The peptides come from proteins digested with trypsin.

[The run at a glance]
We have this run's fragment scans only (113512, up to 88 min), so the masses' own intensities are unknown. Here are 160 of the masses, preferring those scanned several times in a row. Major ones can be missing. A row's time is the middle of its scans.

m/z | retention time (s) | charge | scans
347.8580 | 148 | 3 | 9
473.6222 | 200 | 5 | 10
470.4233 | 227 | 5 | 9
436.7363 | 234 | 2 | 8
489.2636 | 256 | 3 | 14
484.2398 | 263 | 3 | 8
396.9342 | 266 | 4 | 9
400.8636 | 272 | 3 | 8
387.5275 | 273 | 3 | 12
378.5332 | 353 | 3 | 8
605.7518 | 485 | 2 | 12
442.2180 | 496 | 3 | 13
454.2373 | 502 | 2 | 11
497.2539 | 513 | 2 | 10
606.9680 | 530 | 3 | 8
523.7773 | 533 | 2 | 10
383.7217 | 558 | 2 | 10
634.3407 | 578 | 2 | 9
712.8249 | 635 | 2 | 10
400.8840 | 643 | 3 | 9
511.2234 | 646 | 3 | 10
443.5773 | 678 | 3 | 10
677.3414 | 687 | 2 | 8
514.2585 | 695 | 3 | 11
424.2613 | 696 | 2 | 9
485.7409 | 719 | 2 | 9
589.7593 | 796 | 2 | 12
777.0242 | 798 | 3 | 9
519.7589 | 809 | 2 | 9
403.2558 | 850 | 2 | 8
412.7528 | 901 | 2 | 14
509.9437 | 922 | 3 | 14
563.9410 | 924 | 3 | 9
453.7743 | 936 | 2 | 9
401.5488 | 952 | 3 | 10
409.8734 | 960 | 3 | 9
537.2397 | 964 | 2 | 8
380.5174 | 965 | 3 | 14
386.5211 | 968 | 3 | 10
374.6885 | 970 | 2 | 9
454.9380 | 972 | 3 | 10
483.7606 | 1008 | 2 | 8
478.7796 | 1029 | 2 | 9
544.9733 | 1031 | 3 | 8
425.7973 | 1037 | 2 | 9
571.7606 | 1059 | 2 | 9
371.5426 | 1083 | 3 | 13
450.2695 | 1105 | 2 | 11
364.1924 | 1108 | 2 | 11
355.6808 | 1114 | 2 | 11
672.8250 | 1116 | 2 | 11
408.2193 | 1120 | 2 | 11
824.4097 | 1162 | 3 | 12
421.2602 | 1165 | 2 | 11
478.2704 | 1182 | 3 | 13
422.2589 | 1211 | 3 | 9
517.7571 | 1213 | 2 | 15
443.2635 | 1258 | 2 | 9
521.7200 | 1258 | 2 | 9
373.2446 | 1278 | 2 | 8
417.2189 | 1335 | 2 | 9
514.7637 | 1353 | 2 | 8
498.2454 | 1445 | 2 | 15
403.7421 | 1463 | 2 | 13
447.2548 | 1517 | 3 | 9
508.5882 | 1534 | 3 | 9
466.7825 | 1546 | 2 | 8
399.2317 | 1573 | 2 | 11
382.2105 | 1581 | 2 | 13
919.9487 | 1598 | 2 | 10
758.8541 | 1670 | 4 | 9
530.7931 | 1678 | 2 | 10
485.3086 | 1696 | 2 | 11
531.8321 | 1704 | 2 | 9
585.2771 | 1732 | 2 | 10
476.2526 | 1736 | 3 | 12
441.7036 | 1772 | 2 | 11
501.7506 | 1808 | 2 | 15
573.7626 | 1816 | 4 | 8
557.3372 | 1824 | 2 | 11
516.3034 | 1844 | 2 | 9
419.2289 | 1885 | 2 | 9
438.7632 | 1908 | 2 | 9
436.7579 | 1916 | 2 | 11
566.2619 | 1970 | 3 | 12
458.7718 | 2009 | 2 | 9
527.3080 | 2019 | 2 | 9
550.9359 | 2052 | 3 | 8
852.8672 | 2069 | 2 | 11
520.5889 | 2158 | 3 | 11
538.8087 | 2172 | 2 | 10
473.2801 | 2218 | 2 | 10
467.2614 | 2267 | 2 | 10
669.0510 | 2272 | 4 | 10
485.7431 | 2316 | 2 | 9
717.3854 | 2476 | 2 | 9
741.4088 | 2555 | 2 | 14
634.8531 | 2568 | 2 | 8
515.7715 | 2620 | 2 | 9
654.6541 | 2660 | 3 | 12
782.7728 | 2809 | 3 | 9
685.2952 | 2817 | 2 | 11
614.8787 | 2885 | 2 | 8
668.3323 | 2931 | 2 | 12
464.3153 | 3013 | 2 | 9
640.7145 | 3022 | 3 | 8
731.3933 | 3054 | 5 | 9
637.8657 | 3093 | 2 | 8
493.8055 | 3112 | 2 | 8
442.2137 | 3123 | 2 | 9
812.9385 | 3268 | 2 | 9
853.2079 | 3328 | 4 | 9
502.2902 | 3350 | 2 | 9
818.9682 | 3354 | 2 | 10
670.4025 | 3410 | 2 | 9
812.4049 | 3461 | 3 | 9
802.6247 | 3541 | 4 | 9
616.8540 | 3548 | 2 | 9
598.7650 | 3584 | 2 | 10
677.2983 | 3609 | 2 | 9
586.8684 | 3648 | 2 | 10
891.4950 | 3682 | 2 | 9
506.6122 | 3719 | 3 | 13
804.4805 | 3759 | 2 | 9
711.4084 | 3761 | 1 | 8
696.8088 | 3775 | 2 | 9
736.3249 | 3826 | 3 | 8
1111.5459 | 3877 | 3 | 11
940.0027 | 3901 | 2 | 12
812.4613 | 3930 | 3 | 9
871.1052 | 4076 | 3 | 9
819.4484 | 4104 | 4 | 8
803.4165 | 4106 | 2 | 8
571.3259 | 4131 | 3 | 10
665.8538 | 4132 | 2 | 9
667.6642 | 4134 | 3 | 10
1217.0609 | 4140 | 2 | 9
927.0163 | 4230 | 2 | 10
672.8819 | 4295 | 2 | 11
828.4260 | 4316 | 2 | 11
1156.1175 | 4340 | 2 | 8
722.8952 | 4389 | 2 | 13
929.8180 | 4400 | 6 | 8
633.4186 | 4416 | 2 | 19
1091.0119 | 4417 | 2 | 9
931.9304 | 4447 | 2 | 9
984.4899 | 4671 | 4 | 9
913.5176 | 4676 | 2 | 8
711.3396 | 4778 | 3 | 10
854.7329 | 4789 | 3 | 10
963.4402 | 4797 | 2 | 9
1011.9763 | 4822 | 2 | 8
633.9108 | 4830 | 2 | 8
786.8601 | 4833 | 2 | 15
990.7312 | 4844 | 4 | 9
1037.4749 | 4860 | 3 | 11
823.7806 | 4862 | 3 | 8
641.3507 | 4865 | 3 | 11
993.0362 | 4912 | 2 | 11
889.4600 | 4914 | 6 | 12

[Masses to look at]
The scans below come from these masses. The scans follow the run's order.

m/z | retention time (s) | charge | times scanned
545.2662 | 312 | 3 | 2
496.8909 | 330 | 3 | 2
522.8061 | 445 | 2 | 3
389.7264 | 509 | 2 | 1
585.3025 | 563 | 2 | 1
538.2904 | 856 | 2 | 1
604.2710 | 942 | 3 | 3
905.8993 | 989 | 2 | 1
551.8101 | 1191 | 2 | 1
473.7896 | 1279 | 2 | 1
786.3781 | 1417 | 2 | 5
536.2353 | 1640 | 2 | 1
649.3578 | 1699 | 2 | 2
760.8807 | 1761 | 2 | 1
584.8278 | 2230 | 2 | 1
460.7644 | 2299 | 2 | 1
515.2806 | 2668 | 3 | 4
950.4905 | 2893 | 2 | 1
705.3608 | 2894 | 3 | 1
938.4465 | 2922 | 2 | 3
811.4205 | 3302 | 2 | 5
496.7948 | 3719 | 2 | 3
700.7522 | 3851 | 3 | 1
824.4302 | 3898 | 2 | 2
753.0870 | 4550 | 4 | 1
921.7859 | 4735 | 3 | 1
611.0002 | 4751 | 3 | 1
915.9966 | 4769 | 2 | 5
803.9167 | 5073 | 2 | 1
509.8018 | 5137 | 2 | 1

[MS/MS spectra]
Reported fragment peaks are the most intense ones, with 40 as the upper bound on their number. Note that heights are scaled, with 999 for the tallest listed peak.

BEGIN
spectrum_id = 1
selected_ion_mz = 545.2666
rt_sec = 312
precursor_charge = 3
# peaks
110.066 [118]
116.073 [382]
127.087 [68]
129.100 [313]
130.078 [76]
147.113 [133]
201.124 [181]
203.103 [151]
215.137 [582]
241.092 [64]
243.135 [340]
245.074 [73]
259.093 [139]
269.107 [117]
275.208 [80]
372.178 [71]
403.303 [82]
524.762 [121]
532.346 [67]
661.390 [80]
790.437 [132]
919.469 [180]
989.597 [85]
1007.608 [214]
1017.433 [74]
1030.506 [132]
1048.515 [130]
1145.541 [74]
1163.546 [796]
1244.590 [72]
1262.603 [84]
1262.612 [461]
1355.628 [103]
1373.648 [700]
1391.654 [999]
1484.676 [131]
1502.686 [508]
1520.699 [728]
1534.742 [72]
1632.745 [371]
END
Best candidate: LEEVDEEEEEKKK
Confidence: secure, 99%
Fragment ions: 1391.654 y11+ | 1163.546 y9+ | 1520.699 y12+ | 1373.648 y11-H2O+ | 215.137 a2+ | 1502.686 y12-H2O+ | 1262.612 y10+ | 243.135 b2+ | 919.469 y7+ | 259.093 internal-EE | 147.113 y1+ | 790.437 y6+ | 1030.506 y8-H2O+ | 1048.515 y8+ | 524.762 y8++ | 403.303 y3+ | 661.390 y5+ | 275.208 y2+ | 1145.541 y9-H2O+ | 1244.590 y10-H2O+ | 372.178 b3+ | 532.346 y4+

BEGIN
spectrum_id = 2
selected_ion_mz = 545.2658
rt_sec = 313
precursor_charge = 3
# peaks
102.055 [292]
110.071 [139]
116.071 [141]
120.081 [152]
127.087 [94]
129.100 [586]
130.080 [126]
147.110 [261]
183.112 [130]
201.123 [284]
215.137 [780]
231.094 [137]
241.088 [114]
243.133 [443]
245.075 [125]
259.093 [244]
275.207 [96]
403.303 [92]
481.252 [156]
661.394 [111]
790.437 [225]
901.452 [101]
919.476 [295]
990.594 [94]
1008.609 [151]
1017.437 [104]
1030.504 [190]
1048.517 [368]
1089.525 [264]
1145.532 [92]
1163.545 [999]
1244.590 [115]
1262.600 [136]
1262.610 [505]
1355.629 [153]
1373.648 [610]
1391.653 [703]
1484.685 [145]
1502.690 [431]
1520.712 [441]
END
The same precursor as scan 1 and at about the same time. The peaks in common include that scan's y5+, y6+, y7+, y8+, y9+, y10+, y11+ and y12+.
Best candidate: LEEVDEEEEEKKK
Confidence: secure, 99%
Fragment ions: 1163.545 y9+ | 215.137 a2+ | 1391.653 y11+ | 1373.648 y11-H2O+ | 1262.610 y10+ | 243.133 b2+ | 1520.712 y12+ | 1502.690 y12-H2O+ | 1048.517 y8+ | 919.476 y7+ | 102.055 imm(E) | 147.110 y1+ | 259.093 internal-EE | 790.437 y6+ | 1030.504 y8-H2O+ | 245.075 internal-DE | 1244.590 y10-H2O+ | 661.394 y5+ | 901.452 y7-H2O+ | 275.207 y2+ | 1145.532 y9-H2O+ | 403.303 y3+

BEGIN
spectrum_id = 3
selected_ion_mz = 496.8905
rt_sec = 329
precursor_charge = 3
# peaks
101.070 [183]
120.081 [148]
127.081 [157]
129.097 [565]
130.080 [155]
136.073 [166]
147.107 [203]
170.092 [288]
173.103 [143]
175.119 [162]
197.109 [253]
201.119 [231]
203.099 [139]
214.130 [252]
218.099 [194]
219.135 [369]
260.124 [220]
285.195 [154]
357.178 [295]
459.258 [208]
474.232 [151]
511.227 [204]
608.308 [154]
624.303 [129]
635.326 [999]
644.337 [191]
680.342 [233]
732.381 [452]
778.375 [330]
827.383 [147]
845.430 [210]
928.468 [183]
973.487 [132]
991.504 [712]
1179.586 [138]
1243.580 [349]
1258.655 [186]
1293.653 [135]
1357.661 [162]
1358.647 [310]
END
Best candidate: NMGGDSAIM(+15.99)HPSQK
Confidence: uncertain, 55%
Fragment ions: 1243.580 y12+ | 459.258 y4+ | 218.099 a2+ | 101.070 imm(Q)

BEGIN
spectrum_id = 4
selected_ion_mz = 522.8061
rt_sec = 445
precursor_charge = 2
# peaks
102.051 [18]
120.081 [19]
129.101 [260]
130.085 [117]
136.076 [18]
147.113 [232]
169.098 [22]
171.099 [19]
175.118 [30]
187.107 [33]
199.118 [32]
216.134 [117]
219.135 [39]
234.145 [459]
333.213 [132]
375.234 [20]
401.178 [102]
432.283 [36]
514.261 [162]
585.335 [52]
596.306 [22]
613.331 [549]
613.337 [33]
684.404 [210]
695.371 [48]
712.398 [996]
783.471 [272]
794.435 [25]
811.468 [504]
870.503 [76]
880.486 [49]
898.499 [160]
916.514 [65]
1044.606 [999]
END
Best candidate: REDLVVVSK
Confidence: secure, 99%
Fragment ions: 1044.606 precursor+ | 712.398 b6+ | 613.331 b5+ | 811.468 b7+ | 234.145 y2+ | 783.471 a7+ | 129.101 y1-H2O+ | 147.113 y1+ | 684.404 a6+ | 514.261 b4+ | 898.499 b8+ | 333.213 y3+ | 216.134 y2-H2O+ | 130.085 y1-NH3+ | 401.178 b3+ | 870.503 a8+ | 585.335 a5+ | 880.486 b8-H2O+ | 695.371 b6-NH3+ | 432.283 y4+ | 187.107 internal-VS | 794.435 b7-NH3+ | 596.306 b5-NH3+ | 169.098 internal-VS-H2O

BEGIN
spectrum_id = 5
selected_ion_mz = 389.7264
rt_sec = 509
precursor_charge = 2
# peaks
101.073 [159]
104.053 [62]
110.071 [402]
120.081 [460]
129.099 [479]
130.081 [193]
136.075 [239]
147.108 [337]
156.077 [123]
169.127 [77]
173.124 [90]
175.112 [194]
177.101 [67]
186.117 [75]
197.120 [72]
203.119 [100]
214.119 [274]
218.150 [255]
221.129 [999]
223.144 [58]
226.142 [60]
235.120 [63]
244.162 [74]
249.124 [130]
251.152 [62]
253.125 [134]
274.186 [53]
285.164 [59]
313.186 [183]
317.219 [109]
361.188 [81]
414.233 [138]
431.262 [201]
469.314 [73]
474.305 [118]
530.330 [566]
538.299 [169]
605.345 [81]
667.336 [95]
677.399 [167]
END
Best candidate: TFVNVAK
Confidence: secure, 99%
Fragment ions: 221.129 a2+ | 530.330 y5+ | 120.081 imm(F) | 214.119 internal-VN | 218.150 y2+ | 431.262 y4+ | 313.186 internal-VNV | 677.399 y6+ | 414.233 y4-NH3+ | 249.124 b2+ | 317.219 y3+ | 361.188 internal-FVN

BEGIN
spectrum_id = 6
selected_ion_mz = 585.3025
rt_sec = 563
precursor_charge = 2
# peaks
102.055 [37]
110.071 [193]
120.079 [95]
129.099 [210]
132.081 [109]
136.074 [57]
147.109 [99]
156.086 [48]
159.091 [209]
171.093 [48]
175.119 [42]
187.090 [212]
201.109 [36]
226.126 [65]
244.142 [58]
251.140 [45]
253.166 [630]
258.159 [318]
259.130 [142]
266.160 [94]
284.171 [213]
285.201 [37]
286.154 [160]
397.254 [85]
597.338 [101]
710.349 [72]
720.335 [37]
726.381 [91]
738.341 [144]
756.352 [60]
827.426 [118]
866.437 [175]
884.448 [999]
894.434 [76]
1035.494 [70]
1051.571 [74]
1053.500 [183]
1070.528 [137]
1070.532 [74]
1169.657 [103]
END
Best candidate: VWGTEAELHK
Confidence: secure, 99%
Fragment ions: 884.448 y8+ | 258.159 a2+ | 284.171 y2+ | 159.091 imm(W) | 110.071 imm(H) | 1053.500 y9-NH3+ | 866.437 y8-H2O+ | 286.154 b2+ | 1070.528 y9+ | 827.426 y7+ | 597.338 y5+ | 266.160 y2-H2O+ | 726.381 y6+ | 397.254 y3+ | 102.055 imm(E)

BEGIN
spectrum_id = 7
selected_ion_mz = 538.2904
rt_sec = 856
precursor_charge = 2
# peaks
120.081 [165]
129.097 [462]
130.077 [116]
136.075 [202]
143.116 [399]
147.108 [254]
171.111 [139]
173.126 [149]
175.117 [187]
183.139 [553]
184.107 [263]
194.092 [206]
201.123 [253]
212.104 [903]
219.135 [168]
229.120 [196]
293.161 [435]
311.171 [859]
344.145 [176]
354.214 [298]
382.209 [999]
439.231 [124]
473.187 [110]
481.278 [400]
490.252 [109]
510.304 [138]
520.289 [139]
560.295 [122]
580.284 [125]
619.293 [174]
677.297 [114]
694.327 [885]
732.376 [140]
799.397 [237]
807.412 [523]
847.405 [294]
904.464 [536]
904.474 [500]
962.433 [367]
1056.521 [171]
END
Best candidate: GLPLNQYNR picked at isotope +1
Confidence: secure, 99%
Fragment ions: 694.327 y5+ | 904.464 y7+ | 807.412 y6+ | 143.116 a2+ | 136.075 imm(Y) | 175.117 y1+ | 171.111 b2+ | 580.284 y4+ | 677.297 y5-NH3+

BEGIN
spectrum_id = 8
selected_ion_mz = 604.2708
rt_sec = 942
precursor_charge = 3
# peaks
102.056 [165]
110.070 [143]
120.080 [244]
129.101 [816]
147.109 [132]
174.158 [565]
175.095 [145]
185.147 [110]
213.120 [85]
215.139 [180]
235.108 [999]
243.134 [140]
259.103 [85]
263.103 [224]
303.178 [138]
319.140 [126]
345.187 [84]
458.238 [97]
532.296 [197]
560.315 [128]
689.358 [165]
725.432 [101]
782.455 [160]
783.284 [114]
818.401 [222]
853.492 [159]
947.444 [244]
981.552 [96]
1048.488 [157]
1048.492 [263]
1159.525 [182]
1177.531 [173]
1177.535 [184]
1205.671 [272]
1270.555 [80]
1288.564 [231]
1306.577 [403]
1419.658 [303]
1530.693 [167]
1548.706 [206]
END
Best candidate: DFELEETEEEKEQR
Confidence: secure, 99%
Fragment ions: 235.108 a2+ | 1306.577 y10+ | 1419.658 y11+ | 1048.492 y8+ | 947.444 y7+ | 120.080 imm(F) | 1288.564 y10-H2O+ | 263.103 b2+ | 818.401 y6+ | 1548.706 y12+ | 1177.535 y9+ | 1159.525 y9-H2O+ | 215.139 internal-EL-CO | 1530.693 y12-H2O+ | 689.358 y5+ | 102.056 imm(E) | 243.134 internal-EL | 303.178 y2+ | 560.315 y4+ | 345.187 y5++

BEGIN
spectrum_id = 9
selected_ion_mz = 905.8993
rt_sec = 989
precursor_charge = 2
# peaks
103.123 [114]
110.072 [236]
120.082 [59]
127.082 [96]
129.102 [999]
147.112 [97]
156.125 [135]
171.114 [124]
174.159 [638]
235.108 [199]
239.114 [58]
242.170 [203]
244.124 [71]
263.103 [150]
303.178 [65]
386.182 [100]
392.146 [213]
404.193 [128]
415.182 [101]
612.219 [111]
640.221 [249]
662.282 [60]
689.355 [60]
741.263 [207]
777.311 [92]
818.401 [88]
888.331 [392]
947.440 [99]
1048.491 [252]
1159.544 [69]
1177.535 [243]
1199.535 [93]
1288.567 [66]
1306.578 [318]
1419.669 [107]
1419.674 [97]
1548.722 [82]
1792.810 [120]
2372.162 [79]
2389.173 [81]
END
Same neutral mass as scan 8, at another charge. Shared peaks include that scan's y2+, y5+, y6+, y7+, y8+, y9+, y10+ and y11+.
Best candidate: DFELEETEEEKEQR
Confidence: secure, 99%
Fragment ions: 1306.578 y10+ | 1048.491 y8+ | 1177.535 y9+ | 392.146 b3+ | 235.108 a2+ | 263.103 b2+ | 1419.669 y11+ | 947.440 y7+ | 818.401 y6+ | 1288.567 y10-H2O+ | 303.178 y2+ | 689.355 y5+ | 120.082 imm(F)

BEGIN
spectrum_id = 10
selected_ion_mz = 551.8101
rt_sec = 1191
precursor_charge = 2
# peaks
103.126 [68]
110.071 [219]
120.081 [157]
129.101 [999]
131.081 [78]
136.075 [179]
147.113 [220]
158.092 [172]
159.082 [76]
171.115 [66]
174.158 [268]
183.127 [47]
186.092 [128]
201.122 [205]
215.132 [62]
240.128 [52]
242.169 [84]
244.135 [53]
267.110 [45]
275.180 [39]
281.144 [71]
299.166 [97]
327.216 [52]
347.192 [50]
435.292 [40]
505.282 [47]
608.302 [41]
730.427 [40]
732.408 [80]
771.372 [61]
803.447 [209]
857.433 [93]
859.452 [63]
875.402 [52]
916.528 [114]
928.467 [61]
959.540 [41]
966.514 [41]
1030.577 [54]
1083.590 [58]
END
Best candidate: NALAQVQMVK picked at isotope +1
Confidence: secure, 99%
Fragment ions: 129.101 y1-H2O+ | 147.113 y1+ | 803.447 y7+ | 158.092 a2+ | 916.528 y8+ | 732.408 y6+ | 505.282 y4+

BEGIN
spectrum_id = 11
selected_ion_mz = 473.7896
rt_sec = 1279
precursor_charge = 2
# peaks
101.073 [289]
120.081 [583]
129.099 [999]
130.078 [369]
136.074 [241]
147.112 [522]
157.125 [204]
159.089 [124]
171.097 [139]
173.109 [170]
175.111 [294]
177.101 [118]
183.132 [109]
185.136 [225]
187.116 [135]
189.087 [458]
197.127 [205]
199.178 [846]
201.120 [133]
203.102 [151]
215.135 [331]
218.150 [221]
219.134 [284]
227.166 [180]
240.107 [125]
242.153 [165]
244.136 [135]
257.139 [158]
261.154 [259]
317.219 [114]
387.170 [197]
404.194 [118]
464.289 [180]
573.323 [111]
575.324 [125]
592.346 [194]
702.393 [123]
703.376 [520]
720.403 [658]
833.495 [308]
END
Best candidate: LLQQFVAK
Confidence: secure, 99%
Fragment ions: 199.178 a2+ | 720.403 y6+ | 120.081 imm(F) | 147.112 y1+ | 703.376 y6-NH3+ | 833.495 y7+ | 218.150 y2+ | 592.346 y5+ | 464.289 y4+ | 201.120 y2-NH3+ | 575.324 y5-NH3+ | 404.194 internal-QQF | 317.219 y3+

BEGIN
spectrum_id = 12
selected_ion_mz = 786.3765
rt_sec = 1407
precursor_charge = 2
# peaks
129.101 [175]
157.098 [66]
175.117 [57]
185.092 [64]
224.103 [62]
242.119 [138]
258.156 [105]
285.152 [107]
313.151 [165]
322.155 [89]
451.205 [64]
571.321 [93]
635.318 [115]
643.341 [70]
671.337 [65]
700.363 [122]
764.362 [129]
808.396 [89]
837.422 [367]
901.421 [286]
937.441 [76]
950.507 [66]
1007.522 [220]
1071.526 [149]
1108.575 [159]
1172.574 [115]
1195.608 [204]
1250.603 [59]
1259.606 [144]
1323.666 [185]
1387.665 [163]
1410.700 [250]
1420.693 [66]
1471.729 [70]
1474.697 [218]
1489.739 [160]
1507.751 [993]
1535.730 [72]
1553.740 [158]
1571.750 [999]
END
Best candidate: PSGASTGIHEALEM(+15.99)R
Confidence: secure, 99%
Fragment ions: 1571.750 precursor+ | 837.422 y7-CH4SO+ | 901.421 y7+ | 1410.700 y14-CH4SO+ | 1007.522 y9-CH4SO+ | 1474.697 y14+ | 1195.608 y11-CH4SO+ | 1323.666 y13-CH4SO+ | 313.151 b4+ | 1387.665 y13+ | 1108.575 y10-CH4SO+ | 1071.526 y9+ | 1259.606 y11+ | 764.362 y6+ | 700.363 y6-CH4SO+ | 635.318 y5+ | 1172.574 y10+ | 258.156 y2-CH4SO+ | 571.321 y5-CH4SO+ | 808.396 b9+ | 322.155 y2+ | 937.441 b10+ | 643.341 a8+ | 950.507 y8-CH4SO+ | 157.098 a2+ | 671.337 b8+ | 185.092 b2+ | 224.103 b3-H2O+ | 1250.603 b13+ | 175.117 y1+

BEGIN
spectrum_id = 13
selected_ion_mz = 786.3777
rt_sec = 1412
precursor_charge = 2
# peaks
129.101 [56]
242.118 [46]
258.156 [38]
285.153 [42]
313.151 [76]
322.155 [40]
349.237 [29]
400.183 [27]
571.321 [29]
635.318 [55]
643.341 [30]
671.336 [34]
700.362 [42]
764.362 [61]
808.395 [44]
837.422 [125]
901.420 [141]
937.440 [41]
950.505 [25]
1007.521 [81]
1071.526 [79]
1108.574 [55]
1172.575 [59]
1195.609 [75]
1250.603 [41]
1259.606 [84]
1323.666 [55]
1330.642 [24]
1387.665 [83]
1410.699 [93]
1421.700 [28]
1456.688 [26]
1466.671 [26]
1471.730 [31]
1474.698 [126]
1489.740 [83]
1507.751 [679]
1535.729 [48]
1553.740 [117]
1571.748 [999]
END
Same precursor as scan 12 and at about the same time. Recurring here: that scan's y5+, y6+, y7+, y9+, y10+, y11+, y13+ and y14+.
Best candidate: PSGASTGIHEALEM(+15.99)R
Confidence: secure, 99%
Fragment ions: 1571.748 precursor+ | 901.420 y7+ | 1474.698 y14+ | 837.422 y7-CH4SO+ | 1410.699 y14-CH4SO+ | 1259.606 y11+ | 1387.665 y13+ | 1071.526 y9+ | 313.151 b4+ | 1195.609 y11-CH4SO+ | 764.362 y6+ | 1172.575 y10+ | 1108.574 y10-CH4SO+ | 1323.666 y13-CH4SO+ | 635.318 y5+ | 808.395 b9+ | 700.362 y6-CH4SO+ | 1250.603 b13+ | 937.440 b10+ | 322.155 y2+ | 258.156 y2-CH4SO+ | 671.336 b8+ | 643.341 a8+ | 571.321 y5-CH4SO+ | 400.183 b5+ | 1456.688 y14-H2O+ | 950.505 y8-CH4SO+ | 1330.642 y12+

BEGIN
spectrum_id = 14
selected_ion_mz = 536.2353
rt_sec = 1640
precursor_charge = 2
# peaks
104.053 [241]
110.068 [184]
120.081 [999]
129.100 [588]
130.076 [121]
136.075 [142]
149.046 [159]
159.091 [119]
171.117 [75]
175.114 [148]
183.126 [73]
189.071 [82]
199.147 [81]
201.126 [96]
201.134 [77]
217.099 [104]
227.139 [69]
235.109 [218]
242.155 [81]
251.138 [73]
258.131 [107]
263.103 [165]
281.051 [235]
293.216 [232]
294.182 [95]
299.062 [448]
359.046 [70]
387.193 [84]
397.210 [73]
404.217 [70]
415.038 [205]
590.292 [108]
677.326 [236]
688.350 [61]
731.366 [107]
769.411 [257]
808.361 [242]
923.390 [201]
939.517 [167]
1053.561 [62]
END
Best candidate: FDMSWQEK picked at isotope +1
Confidence: secure, 99%
Fragment ions: 120.081 imm(F) | 129.100 y1-H2O+ | 808.361 y6+ | 104.053 imm(M) | 677.326 y5+ | 235.109 a2+ | 923.390 y7+ | 263.103 b2+ | 159.091 imm(W) | 590.292 y4+ | 387.193 y3-NH3+ | 404.217 y3+

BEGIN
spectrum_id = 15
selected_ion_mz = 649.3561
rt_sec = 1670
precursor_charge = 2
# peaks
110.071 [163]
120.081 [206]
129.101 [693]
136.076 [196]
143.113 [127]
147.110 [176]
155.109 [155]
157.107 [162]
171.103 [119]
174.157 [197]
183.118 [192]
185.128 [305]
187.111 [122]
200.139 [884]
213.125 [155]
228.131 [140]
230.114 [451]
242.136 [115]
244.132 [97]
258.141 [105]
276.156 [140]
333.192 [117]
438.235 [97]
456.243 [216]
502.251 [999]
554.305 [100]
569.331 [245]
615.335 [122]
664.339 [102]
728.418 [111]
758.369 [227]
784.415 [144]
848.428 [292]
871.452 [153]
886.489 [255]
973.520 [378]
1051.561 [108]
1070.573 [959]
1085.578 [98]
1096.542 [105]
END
Best candidate: NLPSGTLIPEEK
Confidence: secure, 99%
Fragment ions: 502.251 y4+ | 1070.573 y10+ | 200.139 a2+ | 129.101 y1-H2O+ | 973.520 y9+ | 886.489 y8+ | 569.331 internal-PSGTLI | 456.243 internal-PSGTL | 228.131 b2+ | 276.156 y2+ | 615.335 y5+ | 728.418 y6+

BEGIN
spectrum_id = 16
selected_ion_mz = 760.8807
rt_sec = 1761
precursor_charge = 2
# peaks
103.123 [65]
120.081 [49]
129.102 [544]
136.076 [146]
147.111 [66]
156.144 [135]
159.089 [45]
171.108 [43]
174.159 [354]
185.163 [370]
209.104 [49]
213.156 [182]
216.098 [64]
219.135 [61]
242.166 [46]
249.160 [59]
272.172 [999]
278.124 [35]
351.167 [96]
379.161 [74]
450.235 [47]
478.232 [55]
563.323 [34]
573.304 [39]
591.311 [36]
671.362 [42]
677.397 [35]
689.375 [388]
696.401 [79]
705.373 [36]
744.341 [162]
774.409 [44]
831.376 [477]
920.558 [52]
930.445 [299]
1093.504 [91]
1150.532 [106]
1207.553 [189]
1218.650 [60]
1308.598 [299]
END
Best candidate: LVTGGYVSGWNDPR
Confidence: secure, 99%
Fragment ions: 272.172 y2+ | 831.376 y7+ | 185.163 a2+ | 1308.598 y12+ | 930.445 y8+ | 1207.553 y11+ | 744.341 y6+ | 136.076 imm(Y) | 1150.532 y10+ | 1093.504 y9+ | 379.161 internal-TGGY | 216.098 internal-TGG | 573.304 b6-H2O+ | 591.311 b6+ | 563.323 a6+

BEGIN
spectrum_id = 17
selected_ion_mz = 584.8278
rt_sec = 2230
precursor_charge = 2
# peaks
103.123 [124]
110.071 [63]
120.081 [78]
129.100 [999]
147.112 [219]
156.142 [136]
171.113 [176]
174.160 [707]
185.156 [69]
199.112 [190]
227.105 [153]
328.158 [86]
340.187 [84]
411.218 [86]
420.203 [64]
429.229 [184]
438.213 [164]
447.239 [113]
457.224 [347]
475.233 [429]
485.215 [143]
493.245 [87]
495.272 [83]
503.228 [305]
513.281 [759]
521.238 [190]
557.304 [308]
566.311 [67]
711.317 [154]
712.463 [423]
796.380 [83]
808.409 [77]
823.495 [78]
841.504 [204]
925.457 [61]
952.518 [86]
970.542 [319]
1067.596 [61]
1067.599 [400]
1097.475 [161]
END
Best candidate: TPEEPIELIK
Confidence: probable, 90%
Other possibilities: TPEEPLELIK (outside chance, 10%)
I/L variants: identical fragment masses.
Fragment ions for the first candidate: 712.463 y6+ | 1067.599 y9+ | 970.542 y8+ | 147.112 y1+ | 841.504 y7+ | 171.113 a2+ | 952.518 y8-H2O+ | 340.187 internal-EPI | 796.380 b7+ | 823.495 y7-H2O+

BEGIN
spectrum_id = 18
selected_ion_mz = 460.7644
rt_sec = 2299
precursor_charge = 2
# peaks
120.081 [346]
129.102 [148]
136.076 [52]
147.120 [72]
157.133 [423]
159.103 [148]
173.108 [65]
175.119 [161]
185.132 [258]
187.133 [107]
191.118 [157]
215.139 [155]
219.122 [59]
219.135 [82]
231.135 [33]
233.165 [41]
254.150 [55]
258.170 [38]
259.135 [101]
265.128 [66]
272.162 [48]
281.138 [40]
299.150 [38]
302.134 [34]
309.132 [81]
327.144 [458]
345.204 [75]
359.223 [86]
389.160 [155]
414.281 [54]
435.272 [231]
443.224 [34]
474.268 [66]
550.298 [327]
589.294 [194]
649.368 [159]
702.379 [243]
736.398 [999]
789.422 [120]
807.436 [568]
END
Best candidate: LASVDFLR
Confidence: secure, 99%
Fragment ions: 736.398 y6+ | 807.436 y7+ | 157.133 a2+ | 120.081 imm(F) | 550.298 y4+ | 435.272 y3+ | 175.119 y1+ | 649.368 y5+ | 789.422 y7-H2O+ | 254.150 b3-H2O+ | 272.162 b3+ | 302.134 internal-SVD

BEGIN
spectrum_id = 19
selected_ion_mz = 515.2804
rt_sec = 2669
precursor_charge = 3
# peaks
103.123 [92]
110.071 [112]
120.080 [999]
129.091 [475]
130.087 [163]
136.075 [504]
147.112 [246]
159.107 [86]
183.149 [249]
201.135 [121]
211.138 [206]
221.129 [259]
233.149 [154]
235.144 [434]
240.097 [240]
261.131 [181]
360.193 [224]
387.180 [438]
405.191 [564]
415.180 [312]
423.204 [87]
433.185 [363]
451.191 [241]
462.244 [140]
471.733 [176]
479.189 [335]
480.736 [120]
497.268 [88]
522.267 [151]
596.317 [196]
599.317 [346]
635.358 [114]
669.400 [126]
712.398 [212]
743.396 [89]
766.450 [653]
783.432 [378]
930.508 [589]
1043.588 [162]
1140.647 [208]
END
Best candidate: QQFPLFAIHDTVK
Confidence: secure, 99%
Fragment ions: 120.080 imm(F) | 930.508 y8+ | 783.432 y7+ | 599.317 y5+ | 147.112 y1+ | 240.097 b2-NH3+ | 712.398 y6+ | 1140.647 y10+ | 596.317 b5-H2O+ | 130.087 y1-NH3+ | 1043.588 y9+ | 635.358 y11-H2O++ | 110.071 imm(H) | 743.396 b6-H2O+

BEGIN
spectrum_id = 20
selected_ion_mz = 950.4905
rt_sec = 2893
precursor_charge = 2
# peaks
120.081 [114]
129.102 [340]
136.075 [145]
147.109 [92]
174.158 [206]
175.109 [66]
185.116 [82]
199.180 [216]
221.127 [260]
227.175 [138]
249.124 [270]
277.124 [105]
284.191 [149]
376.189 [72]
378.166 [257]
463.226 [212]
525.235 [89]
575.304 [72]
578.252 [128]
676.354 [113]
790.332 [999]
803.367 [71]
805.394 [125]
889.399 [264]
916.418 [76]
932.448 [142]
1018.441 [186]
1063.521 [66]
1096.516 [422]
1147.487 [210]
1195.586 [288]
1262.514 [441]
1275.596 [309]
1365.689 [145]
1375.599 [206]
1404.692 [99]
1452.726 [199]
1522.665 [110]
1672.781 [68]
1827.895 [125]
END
Best candidate: ILGYSGLVYQETIGEEK picked at isotope +1
Confidence: secure, 99%
Fragment ions: 1096.516 y9+ | 129.102 y1-H2O+ | 1195.586 y10+ | 199.180 a2+ | 1452.726 y13+ | 136.075 imm(Y) | 1365.689 y12+ | 227.175 b2+ | 805.394 y7+ | 676.354 y6+ | 916.418 y8-NH3+ | 575.304 y5+

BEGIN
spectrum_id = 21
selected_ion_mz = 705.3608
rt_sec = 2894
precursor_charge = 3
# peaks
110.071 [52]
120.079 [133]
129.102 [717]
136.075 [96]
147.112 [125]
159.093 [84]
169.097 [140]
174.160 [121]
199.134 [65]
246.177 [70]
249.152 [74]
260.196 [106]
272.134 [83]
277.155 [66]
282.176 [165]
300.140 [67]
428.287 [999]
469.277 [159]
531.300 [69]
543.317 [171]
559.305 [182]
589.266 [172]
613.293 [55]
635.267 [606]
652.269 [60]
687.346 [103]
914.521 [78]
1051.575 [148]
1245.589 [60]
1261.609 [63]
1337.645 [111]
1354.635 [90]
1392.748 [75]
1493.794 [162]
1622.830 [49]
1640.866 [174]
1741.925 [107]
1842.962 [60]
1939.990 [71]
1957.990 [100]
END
Best candidate: GVDTTFTNNLHEELPSLVK
Confidence: secure, 99%
Fragment ions: 428.287 y4-H2O+ | 129.102 a2+ | 1640.866 y14+ | 1493.794 y13+ | 1051.575 y9+ | 120.079 imm(F) | 147.112 y1+ | 1741.925 y15+ | 1957.990 y17+ | 914.521 y8+ | 1392.748 y12+ | 1939.990 y17-H2O+ | 1842.962 y16+ | 110.071 imm(H)

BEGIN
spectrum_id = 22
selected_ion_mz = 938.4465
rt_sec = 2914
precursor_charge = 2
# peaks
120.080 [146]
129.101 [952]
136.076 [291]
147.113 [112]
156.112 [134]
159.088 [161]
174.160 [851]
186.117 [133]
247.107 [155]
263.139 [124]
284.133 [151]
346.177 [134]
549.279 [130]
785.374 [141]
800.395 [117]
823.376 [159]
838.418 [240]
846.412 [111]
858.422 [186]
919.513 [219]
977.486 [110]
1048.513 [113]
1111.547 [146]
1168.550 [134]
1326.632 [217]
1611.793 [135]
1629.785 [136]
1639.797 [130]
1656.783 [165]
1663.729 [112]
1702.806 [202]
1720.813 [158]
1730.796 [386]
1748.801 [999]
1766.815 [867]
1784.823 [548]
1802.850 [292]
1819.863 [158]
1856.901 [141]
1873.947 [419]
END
Best candidate: YTVWSQDGQYVALMSK
Confidence: probable, 90%
Fragment ions: 129.101 y1-H2O+ | 136.076 imm(Y) | 1326.632 y12+ | 247.107 b2-H2O+ | 1111.547 y10+ | 1611.793 y14+ | 346.177 b3-H2O+ | 147.113 y1+

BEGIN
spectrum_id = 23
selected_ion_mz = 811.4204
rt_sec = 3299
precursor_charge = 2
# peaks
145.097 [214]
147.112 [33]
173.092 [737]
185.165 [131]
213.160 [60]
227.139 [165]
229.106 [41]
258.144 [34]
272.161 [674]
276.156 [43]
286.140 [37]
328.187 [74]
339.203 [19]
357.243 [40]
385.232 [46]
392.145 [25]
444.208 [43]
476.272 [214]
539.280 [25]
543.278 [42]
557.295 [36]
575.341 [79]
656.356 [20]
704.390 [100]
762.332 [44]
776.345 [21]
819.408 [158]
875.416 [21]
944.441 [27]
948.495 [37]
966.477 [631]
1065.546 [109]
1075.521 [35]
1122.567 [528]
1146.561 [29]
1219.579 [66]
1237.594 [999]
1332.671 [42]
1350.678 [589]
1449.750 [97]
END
Best candidate: TAVIDGVFDEVSLEK
Confidence: secure, 99%
Fragment ions: 1237.594 y11+ | 173.092 b2+ | 272.161 b3+ | 966.477 y8+ | 1350.678 y12+ | 1122.567 y10+ | 476.272 y4+ | 145.097 a2+ | 819.408 y7+ | 185.165 internal-VI-CO | 1065.546 y9+ | 1449.750 y13+ | 575.341 y5+ | 328.187 internal-VID | 1219.579 y11-H2O+ | 213.160 internal-VI | 276.156 y2+ | 1332.671 y12-H2O+ | 286.140 internal-IDG | 557.295 b6+ | 258.144 y2-H2O+ | 147.112 y1+ | 1146.561 b11+ | 392.145 internal-FDE | 539.280 b6-H2O+ | 656.356 b7+

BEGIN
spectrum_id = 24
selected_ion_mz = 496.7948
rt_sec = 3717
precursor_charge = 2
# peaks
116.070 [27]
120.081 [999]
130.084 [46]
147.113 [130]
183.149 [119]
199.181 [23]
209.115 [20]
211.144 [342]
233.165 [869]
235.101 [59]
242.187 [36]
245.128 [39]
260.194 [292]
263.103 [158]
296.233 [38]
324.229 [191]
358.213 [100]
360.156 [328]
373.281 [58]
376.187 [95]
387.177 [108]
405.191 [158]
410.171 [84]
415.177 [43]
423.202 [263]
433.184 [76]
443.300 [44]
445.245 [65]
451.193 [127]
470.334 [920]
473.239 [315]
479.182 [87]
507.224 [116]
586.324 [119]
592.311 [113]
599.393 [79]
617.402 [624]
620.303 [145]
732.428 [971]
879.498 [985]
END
Best candidate: IFDFPLIK
Confidence: secure, 99%
Fragment ions: 120.081 imm(F) | 879.498 y7+ | 732.428 y6+ | 470.334 y4+ | 233.165 a2+ | 617.402 y5+ | 211.144 internal-PL | 360.156 internal-DFP | 473.239 internal-DFPL | 260.194 y2+ | 324.229 internal-PLI | 263.103 internal-FD | 620.303 b5+ | 147.113 y1+ | 183.149 internal-PL-CO | 507.224 internal-FDFP | 592.311 a5+ | 358.213 internal-FPL | 376.187 b3+ | 410.171 internal-FDF | 373.281 y3+ | 130.084 y1-NH3+ | 245.128 internal-FP | 242.187 y2-H2O+

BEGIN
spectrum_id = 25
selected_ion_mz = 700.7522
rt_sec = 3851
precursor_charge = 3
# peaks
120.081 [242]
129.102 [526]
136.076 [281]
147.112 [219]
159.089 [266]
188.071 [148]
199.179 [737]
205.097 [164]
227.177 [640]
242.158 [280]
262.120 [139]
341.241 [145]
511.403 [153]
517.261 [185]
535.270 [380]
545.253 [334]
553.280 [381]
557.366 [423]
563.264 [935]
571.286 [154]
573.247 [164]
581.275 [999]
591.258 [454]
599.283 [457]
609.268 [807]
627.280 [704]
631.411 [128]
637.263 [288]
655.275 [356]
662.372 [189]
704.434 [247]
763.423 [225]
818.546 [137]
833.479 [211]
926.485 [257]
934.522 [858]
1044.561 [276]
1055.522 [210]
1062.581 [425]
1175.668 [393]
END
Best candidate: LKPLLVPGILEYTTISDVK picked at isotope +1
Confidence: probable, 90%
Fragment ions: 129.102 y1-H2O+ | 136.076 imm(Y) | 926.485 y8+ | 763.423 y7+ | 147.112 y1+ | 1055.522 y9+ | 662.372 y6+ | 818.546 b8+

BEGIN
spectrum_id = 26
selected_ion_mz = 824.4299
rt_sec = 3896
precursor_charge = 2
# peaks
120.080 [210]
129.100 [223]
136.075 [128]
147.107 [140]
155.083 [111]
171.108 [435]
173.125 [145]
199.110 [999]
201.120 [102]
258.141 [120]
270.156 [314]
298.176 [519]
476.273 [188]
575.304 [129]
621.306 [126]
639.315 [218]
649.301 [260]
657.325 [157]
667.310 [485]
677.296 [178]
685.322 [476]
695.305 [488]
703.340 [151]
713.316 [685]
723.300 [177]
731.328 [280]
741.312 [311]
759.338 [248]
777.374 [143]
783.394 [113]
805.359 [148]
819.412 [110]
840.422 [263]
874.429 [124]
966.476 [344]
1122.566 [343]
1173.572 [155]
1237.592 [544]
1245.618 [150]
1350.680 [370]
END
Relative to scan 23, the neutral mass is about 26.02 Da heavier. Recurring here: that scan's y4+, y7+, y8+, y10+, y11+ and y12+. Moved by the same mass: scan 23's b2+ to 199.110, b3+ to 298.176.
Best candidate: (+26.02)-TAVIDGVFDEVSLEK
Confidence: favoured, 80%
Fragment ions: 199.110 b2+ | 1237.592 y11+ | 298.176 b3+ | 1350.680 y12+ | 966.476 y8+ | 1122.566 y10+ | 120.080 imm(F) | 476.273 y4+ | 258.141 y2-H2O+ | 819.412 y7+

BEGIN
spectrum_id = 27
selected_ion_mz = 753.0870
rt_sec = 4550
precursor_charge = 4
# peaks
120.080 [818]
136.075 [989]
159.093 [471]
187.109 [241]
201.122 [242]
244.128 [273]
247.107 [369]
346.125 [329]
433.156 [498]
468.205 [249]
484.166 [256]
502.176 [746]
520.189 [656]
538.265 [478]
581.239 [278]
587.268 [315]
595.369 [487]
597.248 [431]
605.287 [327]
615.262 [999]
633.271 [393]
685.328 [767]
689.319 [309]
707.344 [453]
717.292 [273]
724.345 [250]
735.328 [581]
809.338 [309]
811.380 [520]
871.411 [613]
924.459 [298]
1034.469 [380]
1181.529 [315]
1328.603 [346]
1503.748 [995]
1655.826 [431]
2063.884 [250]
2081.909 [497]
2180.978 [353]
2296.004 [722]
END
Best candidate: QYSGYLDVEDEDKHFFYWFFESR picked at isotope +2
Confidence: probable, 90%
Fragment ions: 136.075 imm(Y) | 120.080 imm(F) | 685.328 y5+ | 2296.004 y17+ | 871.411 y6+ | 2081.909 y15+ | 538.265 y4+ | 159.093 imm(W) | 1034.469 y7+ | 2180.978 y16+ | 1328.603 y9+ | 1181.529 y8+ | 809.338 b7-H2O+ | 581.239 b5-H2O+ | 244.128 internal-DK | 2063.884 y15-H2O+ | 724.345 y10-H2O++

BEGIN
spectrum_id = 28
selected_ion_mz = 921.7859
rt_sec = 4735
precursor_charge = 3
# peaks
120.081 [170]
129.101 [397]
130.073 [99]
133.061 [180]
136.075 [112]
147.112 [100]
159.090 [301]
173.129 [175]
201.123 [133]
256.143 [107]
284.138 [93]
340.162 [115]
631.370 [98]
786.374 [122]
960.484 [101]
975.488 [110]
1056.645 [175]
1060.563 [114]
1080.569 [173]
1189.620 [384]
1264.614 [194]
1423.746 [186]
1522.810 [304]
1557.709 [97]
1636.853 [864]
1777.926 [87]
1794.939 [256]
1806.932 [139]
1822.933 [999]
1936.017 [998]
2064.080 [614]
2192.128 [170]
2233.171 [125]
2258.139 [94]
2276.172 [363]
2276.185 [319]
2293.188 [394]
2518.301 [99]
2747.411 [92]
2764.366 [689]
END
Best candidate: unknown

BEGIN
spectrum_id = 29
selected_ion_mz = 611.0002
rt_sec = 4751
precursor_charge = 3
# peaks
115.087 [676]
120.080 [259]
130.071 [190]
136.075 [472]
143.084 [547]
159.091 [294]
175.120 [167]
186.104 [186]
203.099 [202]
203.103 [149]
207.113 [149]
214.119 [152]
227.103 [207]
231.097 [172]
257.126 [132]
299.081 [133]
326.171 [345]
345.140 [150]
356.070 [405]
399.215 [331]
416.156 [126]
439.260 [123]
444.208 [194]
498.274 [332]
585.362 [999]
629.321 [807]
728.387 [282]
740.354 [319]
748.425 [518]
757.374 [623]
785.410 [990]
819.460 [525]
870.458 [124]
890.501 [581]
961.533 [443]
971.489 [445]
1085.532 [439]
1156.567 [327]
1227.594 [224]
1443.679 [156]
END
Best candidate: TENVLAEIAAAYPEVLK
Confidence: secure, 99%
Fragment ions: 585.362 y5+ | 757.374 b7+ | 890.501 y8+ | 819.460 y7+ | 748.425 y6+ | 136.075 imm(Y) | 961.533 y9+ | 326.171 internal-PEV | 444.208 b4+ | 231.097 b2+ | 214.119 internal-AAA | 345.140 b3+ | 203.103 a2+ | 870.458 b8+
Likely co-fragmented peptide: AANDSFAANWGVMVSHR (3+, m/z 611.62): 175.120 y1+ | 257.126 b3+ | 629.321 y5+ | 728.387 y6+ | 785.410 y7+ | 971.489 y8+ | 1085.532 y9+ | 1156.567 y10+

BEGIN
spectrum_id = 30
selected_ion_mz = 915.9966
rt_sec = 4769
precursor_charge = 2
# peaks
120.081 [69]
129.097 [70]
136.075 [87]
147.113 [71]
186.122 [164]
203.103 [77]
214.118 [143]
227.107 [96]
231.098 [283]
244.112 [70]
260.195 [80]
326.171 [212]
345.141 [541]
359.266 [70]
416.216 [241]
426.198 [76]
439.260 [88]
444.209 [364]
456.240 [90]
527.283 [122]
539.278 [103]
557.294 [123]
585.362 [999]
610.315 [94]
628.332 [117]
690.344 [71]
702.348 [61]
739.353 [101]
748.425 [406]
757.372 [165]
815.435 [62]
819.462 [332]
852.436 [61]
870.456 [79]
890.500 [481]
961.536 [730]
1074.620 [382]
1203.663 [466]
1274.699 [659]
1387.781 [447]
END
The same neutral mass as scan 29, in a different charge state and at about the same time. Recurring here: that scan's b4+, b7+, b8+, y5+, y6+, y7+, y8+ and y9+.
Best candidate: TENVLAEIAAAYPEVLK
Confidence: secure, 99%
Fragment ions: 585.362 y5+ | 961.536 y9+ | 1274.699 y12+ | 345.141 b3+ | 890.500 y8+ | 1203.663 y11+ | 1387.781 y13+ | 748.425 y6+ | 1074.620 y10+ | 444.209 b4+ | 819.462 y7+ | 231.098 b2+ | 416.216 a4+ | 326.171 internal-PEV | 757.372 b7+ | 186.122 internal-NV-CO | 214.118 internal-NV | 557.294 b5+ | 628.332 b6+ | 539.278 b5-H2O+ | 610.315 b6-H2O+ | 136.075 imm(Y) | 260.195 y2+ | 870.456 b8+ | 203.103 a2+ | 426.198 b4-H2O+ | 147.113 y1+ | 359.266 y3+

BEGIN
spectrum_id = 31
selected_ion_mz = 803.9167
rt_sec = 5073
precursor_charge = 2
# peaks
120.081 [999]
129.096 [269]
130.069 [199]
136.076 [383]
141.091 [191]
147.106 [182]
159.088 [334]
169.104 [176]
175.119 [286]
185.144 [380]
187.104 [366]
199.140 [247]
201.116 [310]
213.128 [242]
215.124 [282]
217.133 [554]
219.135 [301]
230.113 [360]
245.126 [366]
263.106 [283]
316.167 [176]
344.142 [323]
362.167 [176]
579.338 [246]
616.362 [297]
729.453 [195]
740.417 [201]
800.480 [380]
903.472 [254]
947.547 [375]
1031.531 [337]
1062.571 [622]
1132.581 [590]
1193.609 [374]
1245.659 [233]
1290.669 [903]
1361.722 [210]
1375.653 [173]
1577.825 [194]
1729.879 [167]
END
Best candidate: DVFLTQYFFTGLR
Confidence: secure, 98%
Fragment ions: 120.081 imm(F) | 1132.581 y9+ | 136.076 imm(Y) | 1031.531 y8+ | 175.119 y1+ | 903.472 y7+ | 1245.659 y10+ | 740.417 y6+ | 362.167 b3+
Likely co-fragmented peptide: MLAPMDFAIVVGWR (2+, m/z 803.42): 316.167 b3+ | 800.480 y7+ | 947.547 y8+ | 1062.571 y9+ | 1193.609 y10+ | 1290.669 y11+

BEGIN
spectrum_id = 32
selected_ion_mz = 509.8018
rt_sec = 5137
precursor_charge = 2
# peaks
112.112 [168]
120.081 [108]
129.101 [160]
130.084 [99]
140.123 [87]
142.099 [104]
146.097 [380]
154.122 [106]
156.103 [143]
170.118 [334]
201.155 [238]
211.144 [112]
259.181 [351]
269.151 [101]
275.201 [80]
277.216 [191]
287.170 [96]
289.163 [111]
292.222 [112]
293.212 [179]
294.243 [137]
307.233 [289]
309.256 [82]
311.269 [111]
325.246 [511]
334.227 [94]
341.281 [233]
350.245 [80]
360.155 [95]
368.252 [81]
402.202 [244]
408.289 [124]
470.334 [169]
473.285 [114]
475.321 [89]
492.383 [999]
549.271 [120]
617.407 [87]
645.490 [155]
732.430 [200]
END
Best candidate: (+26.02)-IFDFPLIK
Confidence: uncertain, 40%
Fragment ions: 259.181 a2+ | 402.202 b3+ | 732.430 y6+ | 470.334 y4+ | 112.112 a1+ | 129.101 y1-H2O+ | 549.271 b4+ | 120.081 imm(F) | 130.084 y1-NH3+ | 360.155 internal-DFP | 617.407 y5+

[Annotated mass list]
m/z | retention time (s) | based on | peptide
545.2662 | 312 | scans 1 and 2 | LEEVDEEEEEKKK
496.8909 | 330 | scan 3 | NMGGDSAIM(+15.99)HPSQK (uncertain)
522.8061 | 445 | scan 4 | REDLVVVSK
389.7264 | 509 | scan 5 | TFVNVAK
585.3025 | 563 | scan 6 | VWGTEAELHK
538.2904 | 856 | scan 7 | GLPLNQYNR picked at isotope +1
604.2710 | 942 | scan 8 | DFELEETEEEKEQR
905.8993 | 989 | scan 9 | DFELEETEEEKEQR
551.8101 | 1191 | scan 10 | NALAQVQMVK picked at isotope +1
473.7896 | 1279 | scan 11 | LLQQFVAK
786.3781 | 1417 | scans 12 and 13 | PSGASTGIHEALEM(+15.99)R
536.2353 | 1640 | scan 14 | FDMSWQEK picked at isotope +1
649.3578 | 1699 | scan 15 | NLPSGTLIPEEK
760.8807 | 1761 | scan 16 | LVTGGYVSGWNDPR
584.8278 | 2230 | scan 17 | TPEEPIELIK
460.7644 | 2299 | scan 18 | LASVDFLR
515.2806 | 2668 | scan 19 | QQFPLFAIHDTVK
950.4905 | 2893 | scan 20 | ILGYSGLVYQETIGEEK picked at isotope +1
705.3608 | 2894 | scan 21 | GVDTTFTNNLHEELPSLVK
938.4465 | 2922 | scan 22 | YTVWSQDGQYVALMSK
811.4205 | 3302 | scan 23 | TAVIDGVFDEVSLEK
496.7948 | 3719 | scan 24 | IFDFPLIK
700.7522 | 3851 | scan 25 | LKPLLVPGILEYTTISDVK picked at isotope +1
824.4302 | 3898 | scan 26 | (+26.02)-TAVIDGVFDEVSLEK (uncertain)
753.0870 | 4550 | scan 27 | QYSGYLDVEDEDKHFFYWFFESR picked at isotope +2
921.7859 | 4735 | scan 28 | not assigned
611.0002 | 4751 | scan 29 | TENVLAEIAAAYPEVLK
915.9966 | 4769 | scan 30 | TENVLAEIAAAYPEVLK
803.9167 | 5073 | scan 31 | DVFLTQYFFTGLR
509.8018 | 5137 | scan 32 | (+26.02)-IFDFPLIK (only a guess)